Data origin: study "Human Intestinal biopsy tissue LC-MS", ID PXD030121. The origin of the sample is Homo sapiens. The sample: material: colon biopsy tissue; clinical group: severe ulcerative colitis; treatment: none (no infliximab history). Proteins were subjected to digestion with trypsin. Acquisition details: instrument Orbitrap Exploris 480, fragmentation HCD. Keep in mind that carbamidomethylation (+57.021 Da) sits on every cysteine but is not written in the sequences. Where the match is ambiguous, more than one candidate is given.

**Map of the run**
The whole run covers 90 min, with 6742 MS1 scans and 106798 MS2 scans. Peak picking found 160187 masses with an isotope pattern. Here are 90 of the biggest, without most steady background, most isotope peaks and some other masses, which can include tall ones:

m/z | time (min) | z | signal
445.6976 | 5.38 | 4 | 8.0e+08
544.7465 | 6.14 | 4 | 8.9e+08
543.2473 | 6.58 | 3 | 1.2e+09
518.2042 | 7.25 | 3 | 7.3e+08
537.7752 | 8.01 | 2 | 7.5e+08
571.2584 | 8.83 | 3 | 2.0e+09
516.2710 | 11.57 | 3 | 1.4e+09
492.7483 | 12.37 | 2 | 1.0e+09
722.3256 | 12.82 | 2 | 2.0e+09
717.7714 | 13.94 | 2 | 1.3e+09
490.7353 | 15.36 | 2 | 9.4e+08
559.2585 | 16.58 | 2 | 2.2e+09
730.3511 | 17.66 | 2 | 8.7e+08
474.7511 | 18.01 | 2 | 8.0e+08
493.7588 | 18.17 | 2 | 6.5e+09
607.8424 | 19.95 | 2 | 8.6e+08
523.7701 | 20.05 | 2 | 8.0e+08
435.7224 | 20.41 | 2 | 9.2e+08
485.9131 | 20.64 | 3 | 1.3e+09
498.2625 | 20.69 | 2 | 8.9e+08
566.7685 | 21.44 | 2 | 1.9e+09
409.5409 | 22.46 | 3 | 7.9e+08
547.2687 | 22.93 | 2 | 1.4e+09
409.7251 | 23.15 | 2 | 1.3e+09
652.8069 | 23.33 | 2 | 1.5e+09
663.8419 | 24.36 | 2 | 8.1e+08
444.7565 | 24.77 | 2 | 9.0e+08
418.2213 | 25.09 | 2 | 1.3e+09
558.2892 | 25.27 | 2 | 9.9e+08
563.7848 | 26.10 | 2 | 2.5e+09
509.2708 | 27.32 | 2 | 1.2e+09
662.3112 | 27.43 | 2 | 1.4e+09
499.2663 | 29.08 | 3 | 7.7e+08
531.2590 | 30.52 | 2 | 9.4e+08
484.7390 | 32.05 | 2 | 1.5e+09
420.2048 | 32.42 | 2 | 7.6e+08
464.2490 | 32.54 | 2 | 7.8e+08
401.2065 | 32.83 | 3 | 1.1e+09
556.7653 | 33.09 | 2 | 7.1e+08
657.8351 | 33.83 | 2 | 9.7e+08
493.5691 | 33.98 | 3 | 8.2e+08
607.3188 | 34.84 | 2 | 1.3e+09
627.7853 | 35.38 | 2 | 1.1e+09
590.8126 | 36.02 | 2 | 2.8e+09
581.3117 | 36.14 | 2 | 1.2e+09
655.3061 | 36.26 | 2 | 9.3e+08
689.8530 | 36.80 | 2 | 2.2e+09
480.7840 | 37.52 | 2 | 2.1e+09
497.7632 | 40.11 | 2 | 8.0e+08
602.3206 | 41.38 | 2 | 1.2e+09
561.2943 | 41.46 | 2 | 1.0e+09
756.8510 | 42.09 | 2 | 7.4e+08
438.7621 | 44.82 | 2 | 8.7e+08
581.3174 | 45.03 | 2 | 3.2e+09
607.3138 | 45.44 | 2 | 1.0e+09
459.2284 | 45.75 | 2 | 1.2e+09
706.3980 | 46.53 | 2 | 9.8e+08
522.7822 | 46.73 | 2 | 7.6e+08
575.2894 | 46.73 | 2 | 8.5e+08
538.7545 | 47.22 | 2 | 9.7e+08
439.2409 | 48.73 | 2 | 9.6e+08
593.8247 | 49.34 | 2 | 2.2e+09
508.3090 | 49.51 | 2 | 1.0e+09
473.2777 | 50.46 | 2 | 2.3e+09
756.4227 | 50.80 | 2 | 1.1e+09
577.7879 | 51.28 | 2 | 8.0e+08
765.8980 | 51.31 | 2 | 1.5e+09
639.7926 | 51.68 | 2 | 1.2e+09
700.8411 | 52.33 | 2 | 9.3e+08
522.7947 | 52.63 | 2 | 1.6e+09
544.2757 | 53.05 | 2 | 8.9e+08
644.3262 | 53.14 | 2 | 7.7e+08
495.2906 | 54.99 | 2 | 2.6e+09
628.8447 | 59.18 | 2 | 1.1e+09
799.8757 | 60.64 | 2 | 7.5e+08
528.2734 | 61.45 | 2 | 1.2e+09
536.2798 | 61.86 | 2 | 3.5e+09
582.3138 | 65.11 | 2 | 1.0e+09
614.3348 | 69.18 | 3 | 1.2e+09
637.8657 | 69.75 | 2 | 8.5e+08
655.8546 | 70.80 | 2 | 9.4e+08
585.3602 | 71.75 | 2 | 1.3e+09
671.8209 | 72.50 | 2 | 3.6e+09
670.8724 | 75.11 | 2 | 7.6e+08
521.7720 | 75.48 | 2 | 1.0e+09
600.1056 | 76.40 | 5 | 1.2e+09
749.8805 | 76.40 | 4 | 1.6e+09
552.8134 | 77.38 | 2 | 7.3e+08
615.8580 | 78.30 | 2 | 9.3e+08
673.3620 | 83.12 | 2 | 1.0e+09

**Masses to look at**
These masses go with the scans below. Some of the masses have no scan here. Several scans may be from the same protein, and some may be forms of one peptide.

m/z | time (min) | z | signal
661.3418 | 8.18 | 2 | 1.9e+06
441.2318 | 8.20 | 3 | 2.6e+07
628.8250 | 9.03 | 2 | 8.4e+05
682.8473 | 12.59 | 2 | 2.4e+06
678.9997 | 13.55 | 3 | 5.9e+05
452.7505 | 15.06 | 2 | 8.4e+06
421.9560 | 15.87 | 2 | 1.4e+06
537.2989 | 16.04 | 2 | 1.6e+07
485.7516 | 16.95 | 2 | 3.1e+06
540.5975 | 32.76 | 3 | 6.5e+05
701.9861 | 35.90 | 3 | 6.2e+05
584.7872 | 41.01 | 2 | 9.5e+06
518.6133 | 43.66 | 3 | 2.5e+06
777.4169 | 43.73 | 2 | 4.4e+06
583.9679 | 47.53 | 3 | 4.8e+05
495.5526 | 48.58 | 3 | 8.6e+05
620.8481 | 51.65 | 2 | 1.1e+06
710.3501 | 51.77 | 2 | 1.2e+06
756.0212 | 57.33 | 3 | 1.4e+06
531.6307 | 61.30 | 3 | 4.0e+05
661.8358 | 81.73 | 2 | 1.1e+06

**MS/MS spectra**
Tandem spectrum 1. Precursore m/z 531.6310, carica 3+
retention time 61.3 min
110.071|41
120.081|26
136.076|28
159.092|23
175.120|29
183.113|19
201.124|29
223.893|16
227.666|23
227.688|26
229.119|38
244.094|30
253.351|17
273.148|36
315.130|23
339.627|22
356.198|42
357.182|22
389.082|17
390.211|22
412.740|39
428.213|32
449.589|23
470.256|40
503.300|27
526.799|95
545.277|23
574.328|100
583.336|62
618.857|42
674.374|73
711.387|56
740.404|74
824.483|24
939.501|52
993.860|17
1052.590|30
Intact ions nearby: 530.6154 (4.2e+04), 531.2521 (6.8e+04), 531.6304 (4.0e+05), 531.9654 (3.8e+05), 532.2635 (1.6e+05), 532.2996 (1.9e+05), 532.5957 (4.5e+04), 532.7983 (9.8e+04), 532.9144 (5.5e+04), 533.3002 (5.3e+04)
Peptide: LN[+0.9840]QALLDLHALGSAR
Estimated confidence: 0.99
Next best: none close
Source protein: Ferritin light chain (FTL, P02792)
Labelled peaks:
mz,ion
175.120,y1
390.211,y4
503.300,y5
574.328,y6
711.387,y7
356.198,y7 2+
824.483,y8
412.740,y8 2+
939.501,y9
470.256,y9 2+
1052.590,y10
526.799,y10 2+
583.336,y11 2+
618.857,y12 2+
740.404,y14 2+
229.119,b2
357.182,b3
428.213,b4
674.374,b13 2+
201.124,a2
244.094,int N[+0.9840]Q
315.130,int N[+0.9840]QA
110.071,H immonium

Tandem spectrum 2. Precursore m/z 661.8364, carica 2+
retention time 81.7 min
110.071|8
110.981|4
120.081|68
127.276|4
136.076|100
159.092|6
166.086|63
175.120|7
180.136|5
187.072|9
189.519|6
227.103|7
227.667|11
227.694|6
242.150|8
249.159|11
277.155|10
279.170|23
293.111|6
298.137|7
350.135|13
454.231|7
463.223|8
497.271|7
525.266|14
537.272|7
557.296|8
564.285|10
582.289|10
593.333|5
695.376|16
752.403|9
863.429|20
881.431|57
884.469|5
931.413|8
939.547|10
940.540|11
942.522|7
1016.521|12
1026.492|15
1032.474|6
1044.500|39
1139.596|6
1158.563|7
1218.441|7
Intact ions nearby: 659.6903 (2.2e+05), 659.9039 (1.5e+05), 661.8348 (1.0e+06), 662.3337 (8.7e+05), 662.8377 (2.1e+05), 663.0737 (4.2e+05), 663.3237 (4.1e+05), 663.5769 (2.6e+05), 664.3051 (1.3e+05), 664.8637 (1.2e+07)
Peptide: LGGPEAGLGEYLF
Estimated confidence: 0.99
Next best: none close
Source protein: Ferritin light chain (FTL, P02792)
Labelled peaks:
mz,ion
166.086,y1
279.170,y2
454.231,b5
525.266,b6
582.289,b7
695.376,b8
752.403,b9
881.431,b10
1044.500,b11
564.285,b7-H2O
863.429,b10-H2O
1026.492,b11-H2O
497.271,a6
187.072,int GE
227.103,int PE
242.150,int AGL
249.159,int YL-CO
277.155,int YL
293.111,int EY
350.135,int GEY
120.081,F immonium
136.076,Y immonium

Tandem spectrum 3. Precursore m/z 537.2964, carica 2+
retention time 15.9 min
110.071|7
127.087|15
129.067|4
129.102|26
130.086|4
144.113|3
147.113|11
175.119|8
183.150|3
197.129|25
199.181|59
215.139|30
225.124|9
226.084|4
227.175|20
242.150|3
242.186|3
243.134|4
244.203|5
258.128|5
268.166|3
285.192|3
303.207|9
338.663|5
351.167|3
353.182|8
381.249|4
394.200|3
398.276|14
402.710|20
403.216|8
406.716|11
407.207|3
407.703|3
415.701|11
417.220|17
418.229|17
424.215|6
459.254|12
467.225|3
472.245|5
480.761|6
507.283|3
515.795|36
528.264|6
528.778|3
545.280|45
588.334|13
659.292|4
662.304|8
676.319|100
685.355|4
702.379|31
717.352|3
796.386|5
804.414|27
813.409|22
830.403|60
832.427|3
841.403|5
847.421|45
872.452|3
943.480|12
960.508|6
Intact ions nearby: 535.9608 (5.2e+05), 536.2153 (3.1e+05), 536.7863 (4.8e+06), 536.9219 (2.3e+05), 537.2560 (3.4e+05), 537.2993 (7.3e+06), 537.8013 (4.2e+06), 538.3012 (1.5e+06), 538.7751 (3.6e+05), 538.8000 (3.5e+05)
Peptide: LLK[+43.0058]MQNQR
Estimated confidence: 0.90
Next best: none close
Source protein: Ferritin light chain (FTL, P02792)
Labelled peaks:
mz,ion
175.119,y1
417.220,y3
545.280,y4
676.319,y5
338.663,y5 2+
847.421,y6
424.215,y6 2+
960.508,y7
480.761,y7 2+
227.175,b2
398.276,b3
659.292,y5-NH3
415.701,y6-NH3 2+
943.480,y7-NH3
472.245,y7-NH3 2+
381.249,b3-NH3
199.181,a2
285.192,int LK[+43.0058]

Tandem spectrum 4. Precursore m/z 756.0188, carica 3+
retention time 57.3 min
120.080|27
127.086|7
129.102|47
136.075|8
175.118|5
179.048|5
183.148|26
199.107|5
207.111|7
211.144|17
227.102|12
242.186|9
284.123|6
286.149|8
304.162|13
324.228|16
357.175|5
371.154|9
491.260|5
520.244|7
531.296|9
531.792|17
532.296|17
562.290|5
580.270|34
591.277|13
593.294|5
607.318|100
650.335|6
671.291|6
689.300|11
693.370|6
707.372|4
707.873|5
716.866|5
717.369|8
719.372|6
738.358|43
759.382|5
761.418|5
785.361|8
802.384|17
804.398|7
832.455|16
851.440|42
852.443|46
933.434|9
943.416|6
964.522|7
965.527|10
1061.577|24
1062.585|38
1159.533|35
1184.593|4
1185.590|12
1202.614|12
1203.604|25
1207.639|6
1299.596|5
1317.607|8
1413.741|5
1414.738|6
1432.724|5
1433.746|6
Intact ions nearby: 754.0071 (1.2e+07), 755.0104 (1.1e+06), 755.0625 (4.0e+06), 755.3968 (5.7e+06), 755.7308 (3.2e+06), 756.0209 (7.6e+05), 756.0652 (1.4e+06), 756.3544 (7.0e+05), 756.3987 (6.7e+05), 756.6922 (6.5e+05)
Peptide: NK[+43.0058]MASNIFGTPEENQASWAK
Estimated confidence: 0.35
Next best: none close
Source protein: Jupiter microtubule associated homolog 1 (JPT1, Q9UK76), if the peptide is right
Labelled peaks:
mz,ion
491.260,y4
562.290,y5
804.398,y7
933.434,y8
1159.533,y10
580.270,y10 2+
1317.607,y12
286.149,b2
689.300,b6
802.384,b7
129.102,y1-H2O
1299.596,y12-H2O
671.291,b6-H2O
785.361,b7-NH3
120.080,F immonium

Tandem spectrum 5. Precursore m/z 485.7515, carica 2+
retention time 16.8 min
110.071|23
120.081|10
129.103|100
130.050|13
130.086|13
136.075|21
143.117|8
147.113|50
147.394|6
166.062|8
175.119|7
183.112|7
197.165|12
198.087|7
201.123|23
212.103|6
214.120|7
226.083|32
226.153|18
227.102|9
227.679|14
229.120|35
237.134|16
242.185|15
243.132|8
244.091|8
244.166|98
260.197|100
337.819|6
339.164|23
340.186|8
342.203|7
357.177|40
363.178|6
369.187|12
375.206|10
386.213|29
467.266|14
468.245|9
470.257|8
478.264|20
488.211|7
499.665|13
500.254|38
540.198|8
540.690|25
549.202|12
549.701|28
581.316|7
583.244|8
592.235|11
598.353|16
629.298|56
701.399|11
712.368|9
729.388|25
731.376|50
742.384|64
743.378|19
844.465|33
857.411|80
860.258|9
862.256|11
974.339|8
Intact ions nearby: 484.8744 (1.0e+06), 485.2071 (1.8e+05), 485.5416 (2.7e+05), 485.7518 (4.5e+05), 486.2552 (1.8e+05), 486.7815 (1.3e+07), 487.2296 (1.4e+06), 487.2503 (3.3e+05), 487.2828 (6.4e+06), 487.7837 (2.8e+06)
Peptide: IDIENPNR
Estimated confidence: 0.99
Next best: none close
Source protein: 28 kDa heat- and acid-stable phosphoprotein (PDAP1, Q13442)
Labelled peaks:
mz,ion
175.119,y1
386.213,y3
500.254,y4
629.298,y5
742.384,y6
857.411,y7
229.120,b2
342.203,b3
369.187,y3-NH3
363.178,y6-NH3 2+
201.123,a2
339.164,int IEN-H2O
357.177,int IEN

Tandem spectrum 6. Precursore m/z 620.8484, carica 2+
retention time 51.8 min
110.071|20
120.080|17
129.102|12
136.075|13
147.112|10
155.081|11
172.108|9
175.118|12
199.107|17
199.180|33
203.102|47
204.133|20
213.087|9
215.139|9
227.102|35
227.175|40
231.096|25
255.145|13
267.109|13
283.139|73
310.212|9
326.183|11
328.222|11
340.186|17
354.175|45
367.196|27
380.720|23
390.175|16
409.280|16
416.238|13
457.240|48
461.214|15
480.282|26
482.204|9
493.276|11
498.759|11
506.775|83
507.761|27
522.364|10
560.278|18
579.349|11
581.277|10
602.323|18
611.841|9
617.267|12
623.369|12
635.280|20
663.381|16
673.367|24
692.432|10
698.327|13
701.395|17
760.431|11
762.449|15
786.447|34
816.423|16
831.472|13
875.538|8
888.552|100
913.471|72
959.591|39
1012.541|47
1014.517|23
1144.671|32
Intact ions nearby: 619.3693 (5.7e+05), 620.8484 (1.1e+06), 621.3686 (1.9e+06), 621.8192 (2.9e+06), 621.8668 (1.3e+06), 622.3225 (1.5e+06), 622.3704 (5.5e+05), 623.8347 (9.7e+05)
Peptide: LLTPDVQDIAR
Estimated confidence: 0.99
Next best: none close
Source protein: Cytohesin-4 (CYTH4, Q9UIA0)
Labelled peaks:
mz,ion
175.118,y1
602.323,y5
701.395,y6
816.423,y7
913.471,y8
457.240,y8 2+
1014.517,y9
507.761,y9 2+
227.175,b2
328.222,b3
498.759,y9-H2O 2+
310.212,b3-H2O
199.180,a2
611.841,precursor-H2O 2+

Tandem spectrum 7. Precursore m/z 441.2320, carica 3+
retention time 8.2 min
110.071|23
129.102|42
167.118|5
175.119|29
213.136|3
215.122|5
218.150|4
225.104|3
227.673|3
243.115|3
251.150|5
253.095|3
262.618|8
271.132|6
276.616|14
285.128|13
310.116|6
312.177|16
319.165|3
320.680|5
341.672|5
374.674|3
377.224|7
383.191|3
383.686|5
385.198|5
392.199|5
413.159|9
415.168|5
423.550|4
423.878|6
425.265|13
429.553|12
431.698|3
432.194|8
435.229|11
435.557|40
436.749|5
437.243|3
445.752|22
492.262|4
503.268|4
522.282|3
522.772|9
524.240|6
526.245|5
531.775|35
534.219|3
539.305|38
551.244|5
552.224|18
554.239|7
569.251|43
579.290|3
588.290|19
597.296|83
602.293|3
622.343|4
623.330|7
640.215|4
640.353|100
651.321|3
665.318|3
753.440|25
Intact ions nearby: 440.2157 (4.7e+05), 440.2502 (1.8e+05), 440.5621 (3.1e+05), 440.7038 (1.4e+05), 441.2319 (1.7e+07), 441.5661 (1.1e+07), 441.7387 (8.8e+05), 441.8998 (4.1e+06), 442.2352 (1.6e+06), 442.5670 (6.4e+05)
Peptide: KMGDHLTNLHR
Estimated confidence: 0.99
Next best: none close
Source protein: Ferritin light chain (FTL, P02792)
Labelled peaks:
mz,ion
175.119,y1
312.177,y2
425.265,y3
213.136,y3 2+
539.305,y4
640.353,y5
320.680,y5 2+
753.440,y6
377.224,y6 2+
445.752,y7 2+
503.268,y8 2+
531.775,y9 2+
597.296,y10 2+
432.194,b4
569.251,b5
285.128,b5 2+
341.672,b6 2+
392.199,b7 2+
522.282,y4-NH3
622.343,y5-H2O
623.330,y5-NH3
436.749,y7-H2O 2+
437.243,y7-NH3 2+
522.772,y9-H2O 2+
588.290,y10-H2O 2+
243.115,b2-NH3
415.168,b4-NH3
551.244,b5-H2O
552.224,b5-NH3
276.616,b5-NH3 2+
665.318,b6-NH3
383.191,b7-H2O 2+
383.686,b7-NH3 2+
435.229,precursor-H2O 3+
435.557,precursor-NH3 3+
251.150,int HL
253.095,int DH
310.116,int GDH
110.071,H immonium

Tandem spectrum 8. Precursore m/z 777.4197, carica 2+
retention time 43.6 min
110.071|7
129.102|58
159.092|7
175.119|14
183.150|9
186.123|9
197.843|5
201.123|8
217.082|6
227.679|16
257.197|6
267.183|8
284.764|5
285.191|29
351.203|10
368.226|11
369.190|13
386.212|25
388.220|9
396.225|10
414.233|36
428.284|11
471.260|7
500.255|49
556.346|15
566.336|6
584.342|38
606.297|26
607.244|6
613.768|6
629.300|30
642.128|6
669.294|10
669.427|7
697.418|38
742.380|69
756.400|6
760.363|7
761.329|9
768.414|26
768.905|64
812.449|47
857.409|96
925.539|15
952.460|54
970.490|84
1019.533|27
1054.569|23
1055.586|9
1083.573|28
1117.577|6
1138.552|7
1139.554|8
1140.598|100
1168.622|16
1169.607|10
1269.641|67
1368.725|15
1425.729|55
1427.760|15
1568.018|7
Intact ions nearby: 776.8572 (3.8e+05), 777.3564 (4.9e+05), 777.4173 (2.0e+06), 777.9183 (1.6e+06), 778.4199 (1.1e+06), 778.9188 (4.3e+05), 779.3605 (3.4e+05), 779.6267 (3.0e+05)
Against scan 5, the neutral mass is about 583.34 Da heavier. Recurring here: that scan's y1, y3, y4, y5, y6 and y7. Shifted by that mass: scan 5's b2 to 812.449 (b8 here), b3 to 925.539 (b9 here).
Peptide: KGVEGLIDIENPNR
Estimated confidence: 0.99
Next best: none close
Source protein: 28 kDa heat- and acid-stable phosphoprotein (PDAP1, Q13442)
Labelled peaks:
mz,ion
175.119,y1
386.212,y3
500.255,y4
629.300,y5
742.380,y6
857.409,y7
970.490,y8
1083.573,y9
1140.598,y10
1269.641,y11
1368.725,y12
1425.729,y13
186.123,b2
285.191,b3
414.233,b4
471.260,b5
584.342,b6
697.418,b7
812.449,b8
925.539,b9
1054.569,b10
1168.622,b11
369.190,y3-NH3
267.183,b3-H2O
396.225,b4-H2O
566.336,b6-H2O
257.197,a3
556.346,a6
669.427,a7
768.414,precursor-H2O 2+
768.905,precursor-NH3 2+

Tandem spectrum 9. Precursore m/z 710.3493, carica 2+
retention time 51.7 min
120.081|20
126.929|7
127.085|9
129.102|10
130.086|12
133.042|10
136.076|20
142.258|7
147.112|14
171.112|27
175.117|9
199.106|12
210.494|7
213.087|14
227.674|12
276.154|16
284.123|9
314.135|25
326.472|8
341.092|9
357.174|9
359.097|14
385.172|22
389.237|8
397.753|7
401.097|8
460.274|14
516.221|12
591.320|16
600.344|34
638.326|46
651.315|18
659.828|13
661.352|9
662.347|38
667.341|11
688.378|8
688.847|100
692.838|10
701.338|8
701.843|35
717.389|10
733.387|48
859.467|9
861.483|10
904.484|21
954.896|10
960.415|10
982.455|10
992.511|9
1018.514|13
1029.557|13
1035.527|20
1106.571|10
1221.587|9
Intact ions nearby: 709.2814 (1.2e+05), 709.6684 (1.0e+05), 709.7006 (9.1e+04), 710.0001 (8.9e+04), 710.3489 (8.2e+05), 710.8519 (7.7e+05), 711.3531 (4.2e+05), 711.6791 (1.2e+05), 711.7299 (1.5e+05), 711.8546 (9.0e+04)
Peptide: TPDAMK[+43.0058]AAMALEK
Estimated confidence: 0.90
Next best: none close
Source protein: Ferritin light chain (FTL, P02792)
Labelled peaks:
mz,ion
147.112,y1
276.154,y2
389.237,y3
460.274,y4
591.320,y5
662.347,y6
733.387,y7
904.484,y8
1035.527,y9
1106.571,y10
1221.587,y11
659.828,y12 2+
199.106,b2
314.135,b3
385.172,b4
516.221,b5
960.415,b9
129.102,y1-H2O
130.086,y1-NH3
1018.514,y9-NH3
651.315,y12-NH3 2+
171.112,a2
357.174,a4
701.338,precursor-H2O 2+
701.843,precursor-NH3 2+
213.087,int PD
284.123,int PDA

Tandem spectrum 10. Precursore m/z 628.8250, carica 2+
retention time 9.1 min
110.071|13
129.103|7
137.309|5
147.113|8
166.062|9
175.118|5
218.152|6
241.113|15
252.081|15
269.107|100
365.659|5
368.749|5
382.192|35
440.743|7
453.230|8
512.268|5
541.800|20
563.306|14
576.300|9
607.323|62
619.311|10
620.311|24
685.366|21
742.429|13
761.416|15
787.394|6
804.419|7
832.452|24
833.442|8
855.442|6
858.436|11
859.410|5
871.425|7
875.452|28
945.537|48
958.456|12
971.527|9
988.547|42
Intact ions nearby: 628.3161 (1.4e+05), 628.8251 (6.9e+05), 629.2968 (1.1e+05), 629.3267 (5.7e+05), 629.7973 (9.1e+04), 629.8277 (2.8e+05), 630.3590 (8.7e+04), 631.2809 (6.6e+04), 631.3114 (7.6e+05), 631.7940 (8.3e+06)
Peptide: MHLAGK[+43.0058]TEQAK
Estimated confidence: 0.75
Next best: none close
Source protein: 28 kDa heat- and acid-stable phosphoprotein (PDAP1, Q13442), if the peptide is right
Labelled peaks:
mz,ion
147.113,y1
218.152,y2
576.300,y5
804.419,y7
875.452,y8
988.547,y9
563.306,y10 2+
269.107,b2
382.192,b3
453.230,b4
129.103,y1-H2O
787.394,y7-NH3
858.436,y8-NH3
971.527,y9-NH3
241.113,a2
620.311,precursor-NH3 2+
110.071,H immonium

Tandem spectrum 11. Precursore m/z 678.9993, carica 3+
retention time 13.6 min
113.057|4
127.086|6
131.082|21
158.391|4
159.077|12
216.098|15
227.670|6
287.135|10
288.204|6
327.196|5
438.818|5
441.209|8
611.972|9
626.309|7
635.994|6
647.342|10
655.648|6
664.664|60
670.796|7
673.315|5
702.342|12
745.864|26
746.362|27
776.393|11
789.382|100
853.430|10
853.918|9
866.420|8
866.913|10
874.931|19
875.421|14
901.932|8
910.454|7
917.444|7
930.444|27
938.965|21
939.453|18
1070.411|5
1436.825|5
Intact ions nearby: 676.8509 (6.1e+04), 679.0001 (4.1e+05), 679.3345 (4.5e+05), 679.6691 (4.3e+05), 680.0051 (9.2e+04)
Peptide: SAGAK[+43.0058]SSGGREDLESSGLQR
Estimated confidence: 0.40
Next best: none close
Source protein: Jupiter microtubule associated homolog 1 (JPT1, Q9UK76), if the peptide is right
Labelled peaks:
mz,ion
647.342,y6
776.393,y7
702.342,y13 2+
745.864,y14 2+
789.382,y15 2+
874.931,y16 2+
910.454,y17 2+
938.965,y18 2+
626.309,y18 3+
159.077,b2
216.098,b3
287.135,b4
866.913,b18 2+
866.420,y16-NH3 2+
901.932,y17-NH3 2+
930.444,y18-NH3 2+
441.209,b5-NH3
131.082,a2
673.315,precursor-NH3 3+
746.362,y14 2+ isotope

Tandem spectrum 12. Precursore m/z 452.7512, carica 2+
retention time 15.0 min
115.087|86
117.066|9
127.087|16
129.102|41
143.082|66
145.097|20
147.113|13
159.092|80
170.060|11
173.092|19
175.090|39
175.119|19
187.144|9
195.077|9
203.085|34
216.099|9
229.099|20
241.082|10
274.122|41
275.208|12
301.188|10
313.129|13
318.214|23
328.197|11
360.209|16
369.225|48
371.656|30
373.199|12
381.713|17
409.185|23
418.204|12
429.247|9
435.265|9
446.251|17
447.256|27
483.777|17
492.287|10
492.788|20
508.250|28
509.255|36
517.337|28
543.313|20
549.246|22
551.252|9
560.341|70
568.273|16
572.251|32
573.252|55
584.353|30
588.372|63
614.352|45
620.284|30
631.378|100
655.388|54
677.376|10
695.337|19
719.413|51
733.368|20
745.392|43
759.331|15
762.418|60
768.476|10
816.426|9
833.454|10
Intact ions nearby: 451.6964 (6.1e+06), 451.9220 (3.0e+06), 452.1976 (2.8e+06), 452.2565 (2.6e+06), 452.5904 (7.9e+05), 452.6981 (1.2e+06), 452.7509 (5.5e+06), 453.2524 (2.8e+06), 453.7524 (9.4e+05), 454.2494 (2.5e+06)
Peptide: AAMALEK[+43.0058]K
Estimated confidence: 0.85
Next best: none close
Source protein: Ferritin light chain (FTL, P02792)
Labelled peaks:
mz,ion
147.113,y1
318.214,y2
447.256,y3
560.341,y4
631.378,y5
762.418,y6
381.713,y6 2+
833.454,y7
143.082,b2
274.122,b3
129.102,y1-H2O
301.188,y2-NH3
429.247,y3-H2O
543.313,y4-NH3
614.352,y5-NH3
745.392,y6-NH3
373.199,y6-NH3 2+
816.426,y7-NH3
115.087,a2

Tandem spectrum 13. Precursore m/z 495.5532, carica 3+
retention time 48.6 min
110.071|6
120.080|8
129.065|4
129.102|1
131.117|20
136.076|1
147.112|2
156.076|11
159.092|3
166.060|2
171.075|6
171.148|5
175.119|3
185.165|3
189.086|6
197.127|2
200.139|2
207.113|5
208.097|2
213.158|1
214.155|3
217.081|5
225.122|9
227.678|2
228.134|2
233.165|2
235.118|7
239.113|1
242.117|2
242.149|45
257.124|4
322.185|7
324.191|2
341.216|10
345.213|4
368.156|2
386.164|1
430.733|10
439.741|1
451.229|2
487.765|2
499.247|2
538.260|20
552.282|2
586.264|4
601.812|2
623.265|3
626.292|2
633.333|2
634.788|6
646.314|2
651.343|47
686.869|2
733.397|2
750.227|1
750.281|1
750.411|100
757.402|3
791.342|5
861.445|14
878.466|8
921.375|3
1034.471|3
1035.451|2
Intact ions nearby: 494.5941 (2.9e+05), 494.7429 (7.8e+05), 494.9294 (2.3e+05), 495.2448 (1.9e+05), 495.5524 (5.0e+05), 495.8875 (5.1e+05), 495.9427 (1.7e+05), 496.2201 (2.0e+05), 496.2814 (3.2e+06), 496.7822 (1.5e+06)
Peptide: TDPHLCDFLETH
Estimated confidence: 0.99
Next best: none close
Source protein: Ferritin light chain (FTL, P02792)
Labelled peaks:
mz,ion
156.076,y1
257.124,y2
129.065,y2 2+
386.164,y3
499.247,y4
646.314,y5
921.375,y7
586.264,y9 2+
634.788,y10 2+
217.081,b2
239.113,y2-H2O
368.156,y3-H2O
189.086,a2
110.071,H immonium
120.080,F immonium

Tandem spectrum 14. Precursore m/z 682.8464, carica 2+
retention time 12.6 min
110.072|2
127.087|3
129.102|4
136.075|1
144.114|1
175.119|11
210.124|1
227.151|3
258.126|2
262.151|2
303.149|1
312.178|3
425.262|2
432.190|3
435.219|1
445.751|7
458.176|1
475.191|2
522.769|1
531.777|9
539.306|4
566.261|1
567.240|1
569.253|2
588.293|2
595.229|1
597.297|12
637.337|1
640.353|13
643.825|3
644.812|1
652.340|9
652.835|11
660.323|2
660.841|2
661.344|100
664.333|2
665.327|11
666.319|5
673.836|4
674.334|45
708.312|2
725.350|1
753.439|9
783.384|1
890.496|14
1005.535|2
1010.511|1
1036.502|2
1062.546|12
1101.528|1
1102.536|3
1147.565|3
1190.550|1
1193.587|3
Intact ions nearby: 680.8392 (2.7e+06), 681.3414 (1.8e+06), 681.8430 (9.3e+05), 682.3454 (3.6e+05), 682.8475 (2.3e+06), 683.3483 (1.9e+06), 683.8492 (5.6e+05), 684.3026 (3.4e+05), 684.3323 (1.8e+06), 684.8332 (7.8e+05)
Relative to scan 7, this peptide measures about 43.00 Da heavier. Shared peaks include scan 7's y2, y3, y4, y5, y6, y7 2+, y9 2+ and y10 2+.
Peptide: K[+43.0058]MGDHLTNLHR
Estimated confidence: 0.80
Next best: [+43.0058]-KMGDHLTNLHR (confidence 0.10)
Source protein: Ferritin light chain (FTL, P02792)
Labelled peaks (top candidate):
mz,ion
175.119,y1
312.178,y2
425.262,y3
539.306,y4
640.353,y5
753.439,y6
890.496,y7
445.751,y7 2+
1062.546,y9
531.777,y9 2+
1193.587,y10
597.297,y10 2+
303.149,b2
522.769,y9-H2O 2+
588.293,y10-H2O 2+
458.176,b4-NH3
595.229,b5-NH3
708.312,b6-NH3
144.114,a1
673.836,precursor-H2O 2+
674.334,precursor-NH3 2+
110.072,H immonium

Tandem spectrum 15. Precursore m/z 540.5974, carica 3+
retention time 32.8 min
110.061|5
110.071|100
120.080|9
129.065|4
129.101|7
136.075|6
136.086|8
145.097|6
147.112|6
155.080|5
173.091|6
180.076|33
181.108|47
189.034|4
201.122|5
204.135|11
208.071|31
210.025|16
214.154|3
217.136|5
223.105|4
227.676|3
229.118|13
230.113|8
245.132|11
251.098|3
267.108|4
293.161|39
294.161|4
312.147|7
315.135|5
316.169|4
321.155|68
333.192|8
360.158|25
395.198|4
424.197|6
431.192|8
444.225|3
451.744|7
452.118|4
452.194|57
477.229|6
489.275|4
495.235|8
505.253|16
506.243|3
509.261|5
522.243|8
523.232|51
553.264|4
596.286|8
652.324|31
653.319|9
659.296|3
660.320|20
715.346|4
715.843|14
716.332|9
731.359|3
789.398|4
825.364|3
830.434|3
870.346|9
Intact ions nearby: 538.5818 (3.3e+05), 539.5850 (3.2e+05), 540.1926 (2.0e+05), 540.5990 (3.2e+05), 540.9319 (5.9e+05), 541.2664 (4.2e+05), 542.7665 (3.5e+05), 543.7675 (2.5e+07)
Peptide: ATQGASSDLHYWVGK
Estimated confidence: 0.99
Next best: none close
Source protein: Villin-like protein (VILL, O15195)
Labelled peaks:
mz,ion
147.112,y1
204.135,y2
489.275,y4
789.398,y6
395.198,y6 2+
451.744,y7 2+
509.261,y8 2+
596.286,y10 2+
660.320,y12 2+
173.091,b2
659.296,b12 2+
129.101,y1-H2O
715.346,y13-H2O 2+
715.843,y13-NH3 2+
155.080,b2-H2O
145.097,a2
110.071,H immonium
136.075,Y immonium

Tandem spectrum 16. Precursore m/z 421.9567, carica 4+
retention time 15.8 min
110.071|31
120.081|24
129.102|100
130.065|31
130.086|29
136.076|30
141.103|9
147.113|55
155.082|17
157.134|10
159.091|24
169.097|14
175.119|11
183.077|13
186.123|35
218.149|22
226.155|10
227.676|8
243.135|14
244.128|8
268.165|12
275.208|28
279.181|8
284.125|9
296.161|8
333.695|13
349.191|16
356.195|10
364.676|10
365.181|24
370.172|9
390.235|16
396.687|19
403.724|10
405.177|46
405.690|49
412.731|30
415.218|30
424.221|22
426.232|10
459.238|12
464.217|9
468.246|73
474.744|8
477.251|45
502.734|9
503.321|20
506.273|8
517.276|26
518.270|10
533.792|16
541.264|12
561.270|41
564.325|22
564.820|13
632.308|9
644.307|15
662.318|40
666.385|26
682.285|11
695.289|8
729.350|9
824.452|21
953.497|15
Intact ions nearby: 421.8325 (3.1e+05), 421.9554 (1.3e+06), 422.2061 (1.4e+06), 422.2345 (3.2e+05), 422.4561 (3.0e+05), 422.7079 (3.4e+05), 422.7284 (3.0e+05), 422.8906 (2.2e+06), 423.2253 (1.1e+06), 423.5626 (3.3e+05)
Peptide: unidentified

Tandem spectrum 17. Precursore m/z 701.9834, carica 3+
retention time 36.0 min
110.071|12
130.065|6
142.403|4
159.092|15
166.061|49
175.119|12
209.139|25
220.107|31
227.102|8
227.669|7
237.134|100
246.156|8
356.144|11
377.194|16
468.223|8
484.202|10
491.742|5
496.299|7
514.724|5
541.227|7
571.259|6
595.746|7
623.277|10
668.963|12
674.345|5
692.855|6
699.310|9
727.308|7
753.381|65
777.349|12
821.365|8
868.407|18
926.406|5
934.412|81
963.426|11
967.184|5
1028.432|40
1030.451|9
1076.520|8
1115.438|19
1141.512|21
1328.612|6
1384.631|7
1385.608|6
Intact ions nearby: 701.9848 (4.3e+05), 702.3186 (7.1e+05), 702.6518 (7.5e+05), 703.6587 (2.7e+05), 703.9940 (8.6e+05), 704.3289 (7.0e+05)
Peptide: VHPEEQGWICDPCHLAR
Estimated confidence: 0.99
Next best: none close
Source protein: Melanophilin (MLPH, Q9BV36)
Labelled peaks:
mz,ion
175.119,y1
246.156,y2
496.299,y4
753.381,y6
377.194,y6 2+
868.407,y7
1028.432,y8
514.724,y8 2+
1141.512,y9
571.259,y9 2+
1384.631,y11
821.365,y13 2+
934.412,y15 2+
623.277,y15 3+
668.963,y16 3+
237.134,b2
777.349,b7
963.426,b8
1076.520,b9
209.139,a2
227.102,int PE
356.144,int PEE
484.202,int PEEQ
541.227,int PEEQG
727.308,int PEEQGW
110.071,H immonium
159.092,W immonium

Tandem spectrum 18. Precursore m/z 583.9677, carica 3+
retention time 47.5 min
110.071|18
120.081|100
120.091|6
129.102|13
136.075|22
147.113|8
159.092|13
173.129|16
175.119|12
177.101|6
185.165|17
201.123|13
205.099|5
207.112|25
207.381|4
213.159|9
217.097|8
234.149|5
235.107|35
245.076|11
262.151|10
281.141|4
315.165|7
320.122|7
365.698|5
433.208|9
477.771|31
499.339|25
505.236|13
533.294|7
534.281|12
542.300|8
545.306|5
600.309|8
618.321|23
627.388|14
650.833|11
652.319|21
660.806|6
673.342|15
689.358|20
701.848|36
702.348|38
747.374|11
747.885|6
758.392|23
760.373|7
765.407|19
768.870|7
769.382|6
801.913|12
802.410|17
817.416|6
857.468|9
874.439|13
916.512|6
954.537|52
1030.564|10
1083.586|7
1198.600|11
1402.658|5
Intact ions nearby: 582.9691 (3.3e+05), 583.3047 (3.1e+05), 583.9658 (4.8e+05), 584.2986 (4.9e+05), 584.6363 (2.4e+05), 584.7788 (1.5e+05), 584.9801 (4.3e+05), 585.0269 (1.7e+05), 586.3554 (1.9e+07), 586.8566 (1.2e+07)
Peptide: FSLGFDEPTEQPVRK
Estimated confidence: 0.99
Next best: none close
Source protein: Jupiter microtubule associated homolog 1 (JPT1, Q9UK76)
Labelled peaks:
mz,ion
147.113,y1
499.339,y4
627.388,y5
857.468,y7
954.537,y8
477.771,y8 2+
1083.586,y9
542.300,y9 2+
1198.600,y10
673.342,y11 2+
701.848,y12 2+
758.392,y13 2+
801.913,y14 2+
235.107,b2
129.102,y1-H2O
533.294,y9-H2O 2+
217.097,b2-H2O
534.281,b5-H2O
207.112,a2
173.129,int SL-CO
177.101,int GF-CO
201.123,int SL
205.099,int GF
245.076,int DE
320.122,int GFD
433.208,int LGFD
120.081,F immonium
702.348,y12 2+ isotope
802.410,y14 2+ isotope

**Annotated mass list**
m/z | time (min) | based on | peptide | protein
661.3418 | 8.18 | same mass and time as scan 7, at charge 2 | KMGDHLTNLHR | FTL
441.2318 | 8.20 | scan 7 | KMGDHLTNLHR | FTL
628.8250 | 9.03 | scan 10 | MHLAGK[+43.0058]TEQAK (uncertain) | PDAP1, if the peptide is right
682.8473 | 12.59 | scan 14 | K[+43.0058]MGDHLTNLHR (site uncertain) | FTL
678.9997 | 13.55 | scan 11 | SAGAK[+43.0058]SSGGREDLESSGLQR (only a guess) | JPT1, if the peptide is right
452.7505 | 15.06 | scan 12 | AAMALEK[+43.0058]K | FTL
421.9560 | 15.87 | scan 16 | no label | -
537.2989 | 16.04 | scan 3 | LLK[+43.0058]MQNQR | FTL
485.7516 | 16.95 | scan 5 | IDIENPNR | PDAP1
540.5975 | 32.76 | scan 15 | ATQGASSDLHYWVGK | VILL
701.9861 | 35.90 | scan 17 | VHPEEQGWICDPCHLAR | MLPH
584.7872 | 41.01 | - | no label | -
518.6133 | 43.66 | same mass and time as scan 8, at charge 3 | KGVEGLIDIENPNR | PDAP1
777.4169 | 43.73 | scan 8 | KGVEGLIDIENPNR | PDAP1
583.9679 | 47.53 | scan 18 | FSLGFDEPTEQPVRK | JPT1
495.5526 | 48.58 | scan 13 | TDPHLCDFLETH | FTL
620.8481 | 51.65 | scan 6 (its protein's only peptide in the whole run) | LLTPDVQDIAR | CYTH4 (rests on one peptide)
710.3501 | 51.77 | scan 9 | TPDAMK[+43.0058]AAMALEK | FTL
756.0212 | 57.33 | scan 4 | NK[+43.0058]MASNIFGTPEENQASWAK (only a guess) | JPT1, if the peptide is right
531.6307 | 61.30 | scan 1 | LN[+0.9840]QALLDLHALGSAR | FTL
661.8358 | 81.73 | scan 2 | LGGPEAGLGEYLF | FTL

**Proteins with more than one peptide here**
- Scans 1, 2, 3, 7, 9, 12, 13 and 14: 7 peptides of Ferritin light chain (FTL, P02792). These scans cover residues 66-73, 93-133 and 144-167 of its 175 residues.
- Scans 5 and 8: 2 peptides of 28 kDa heat- and acid-stable phosphoprotein (PDAP1, Q13442). These scans cover residues 75-88 of its 181 residues. Scan 10 may belong here too.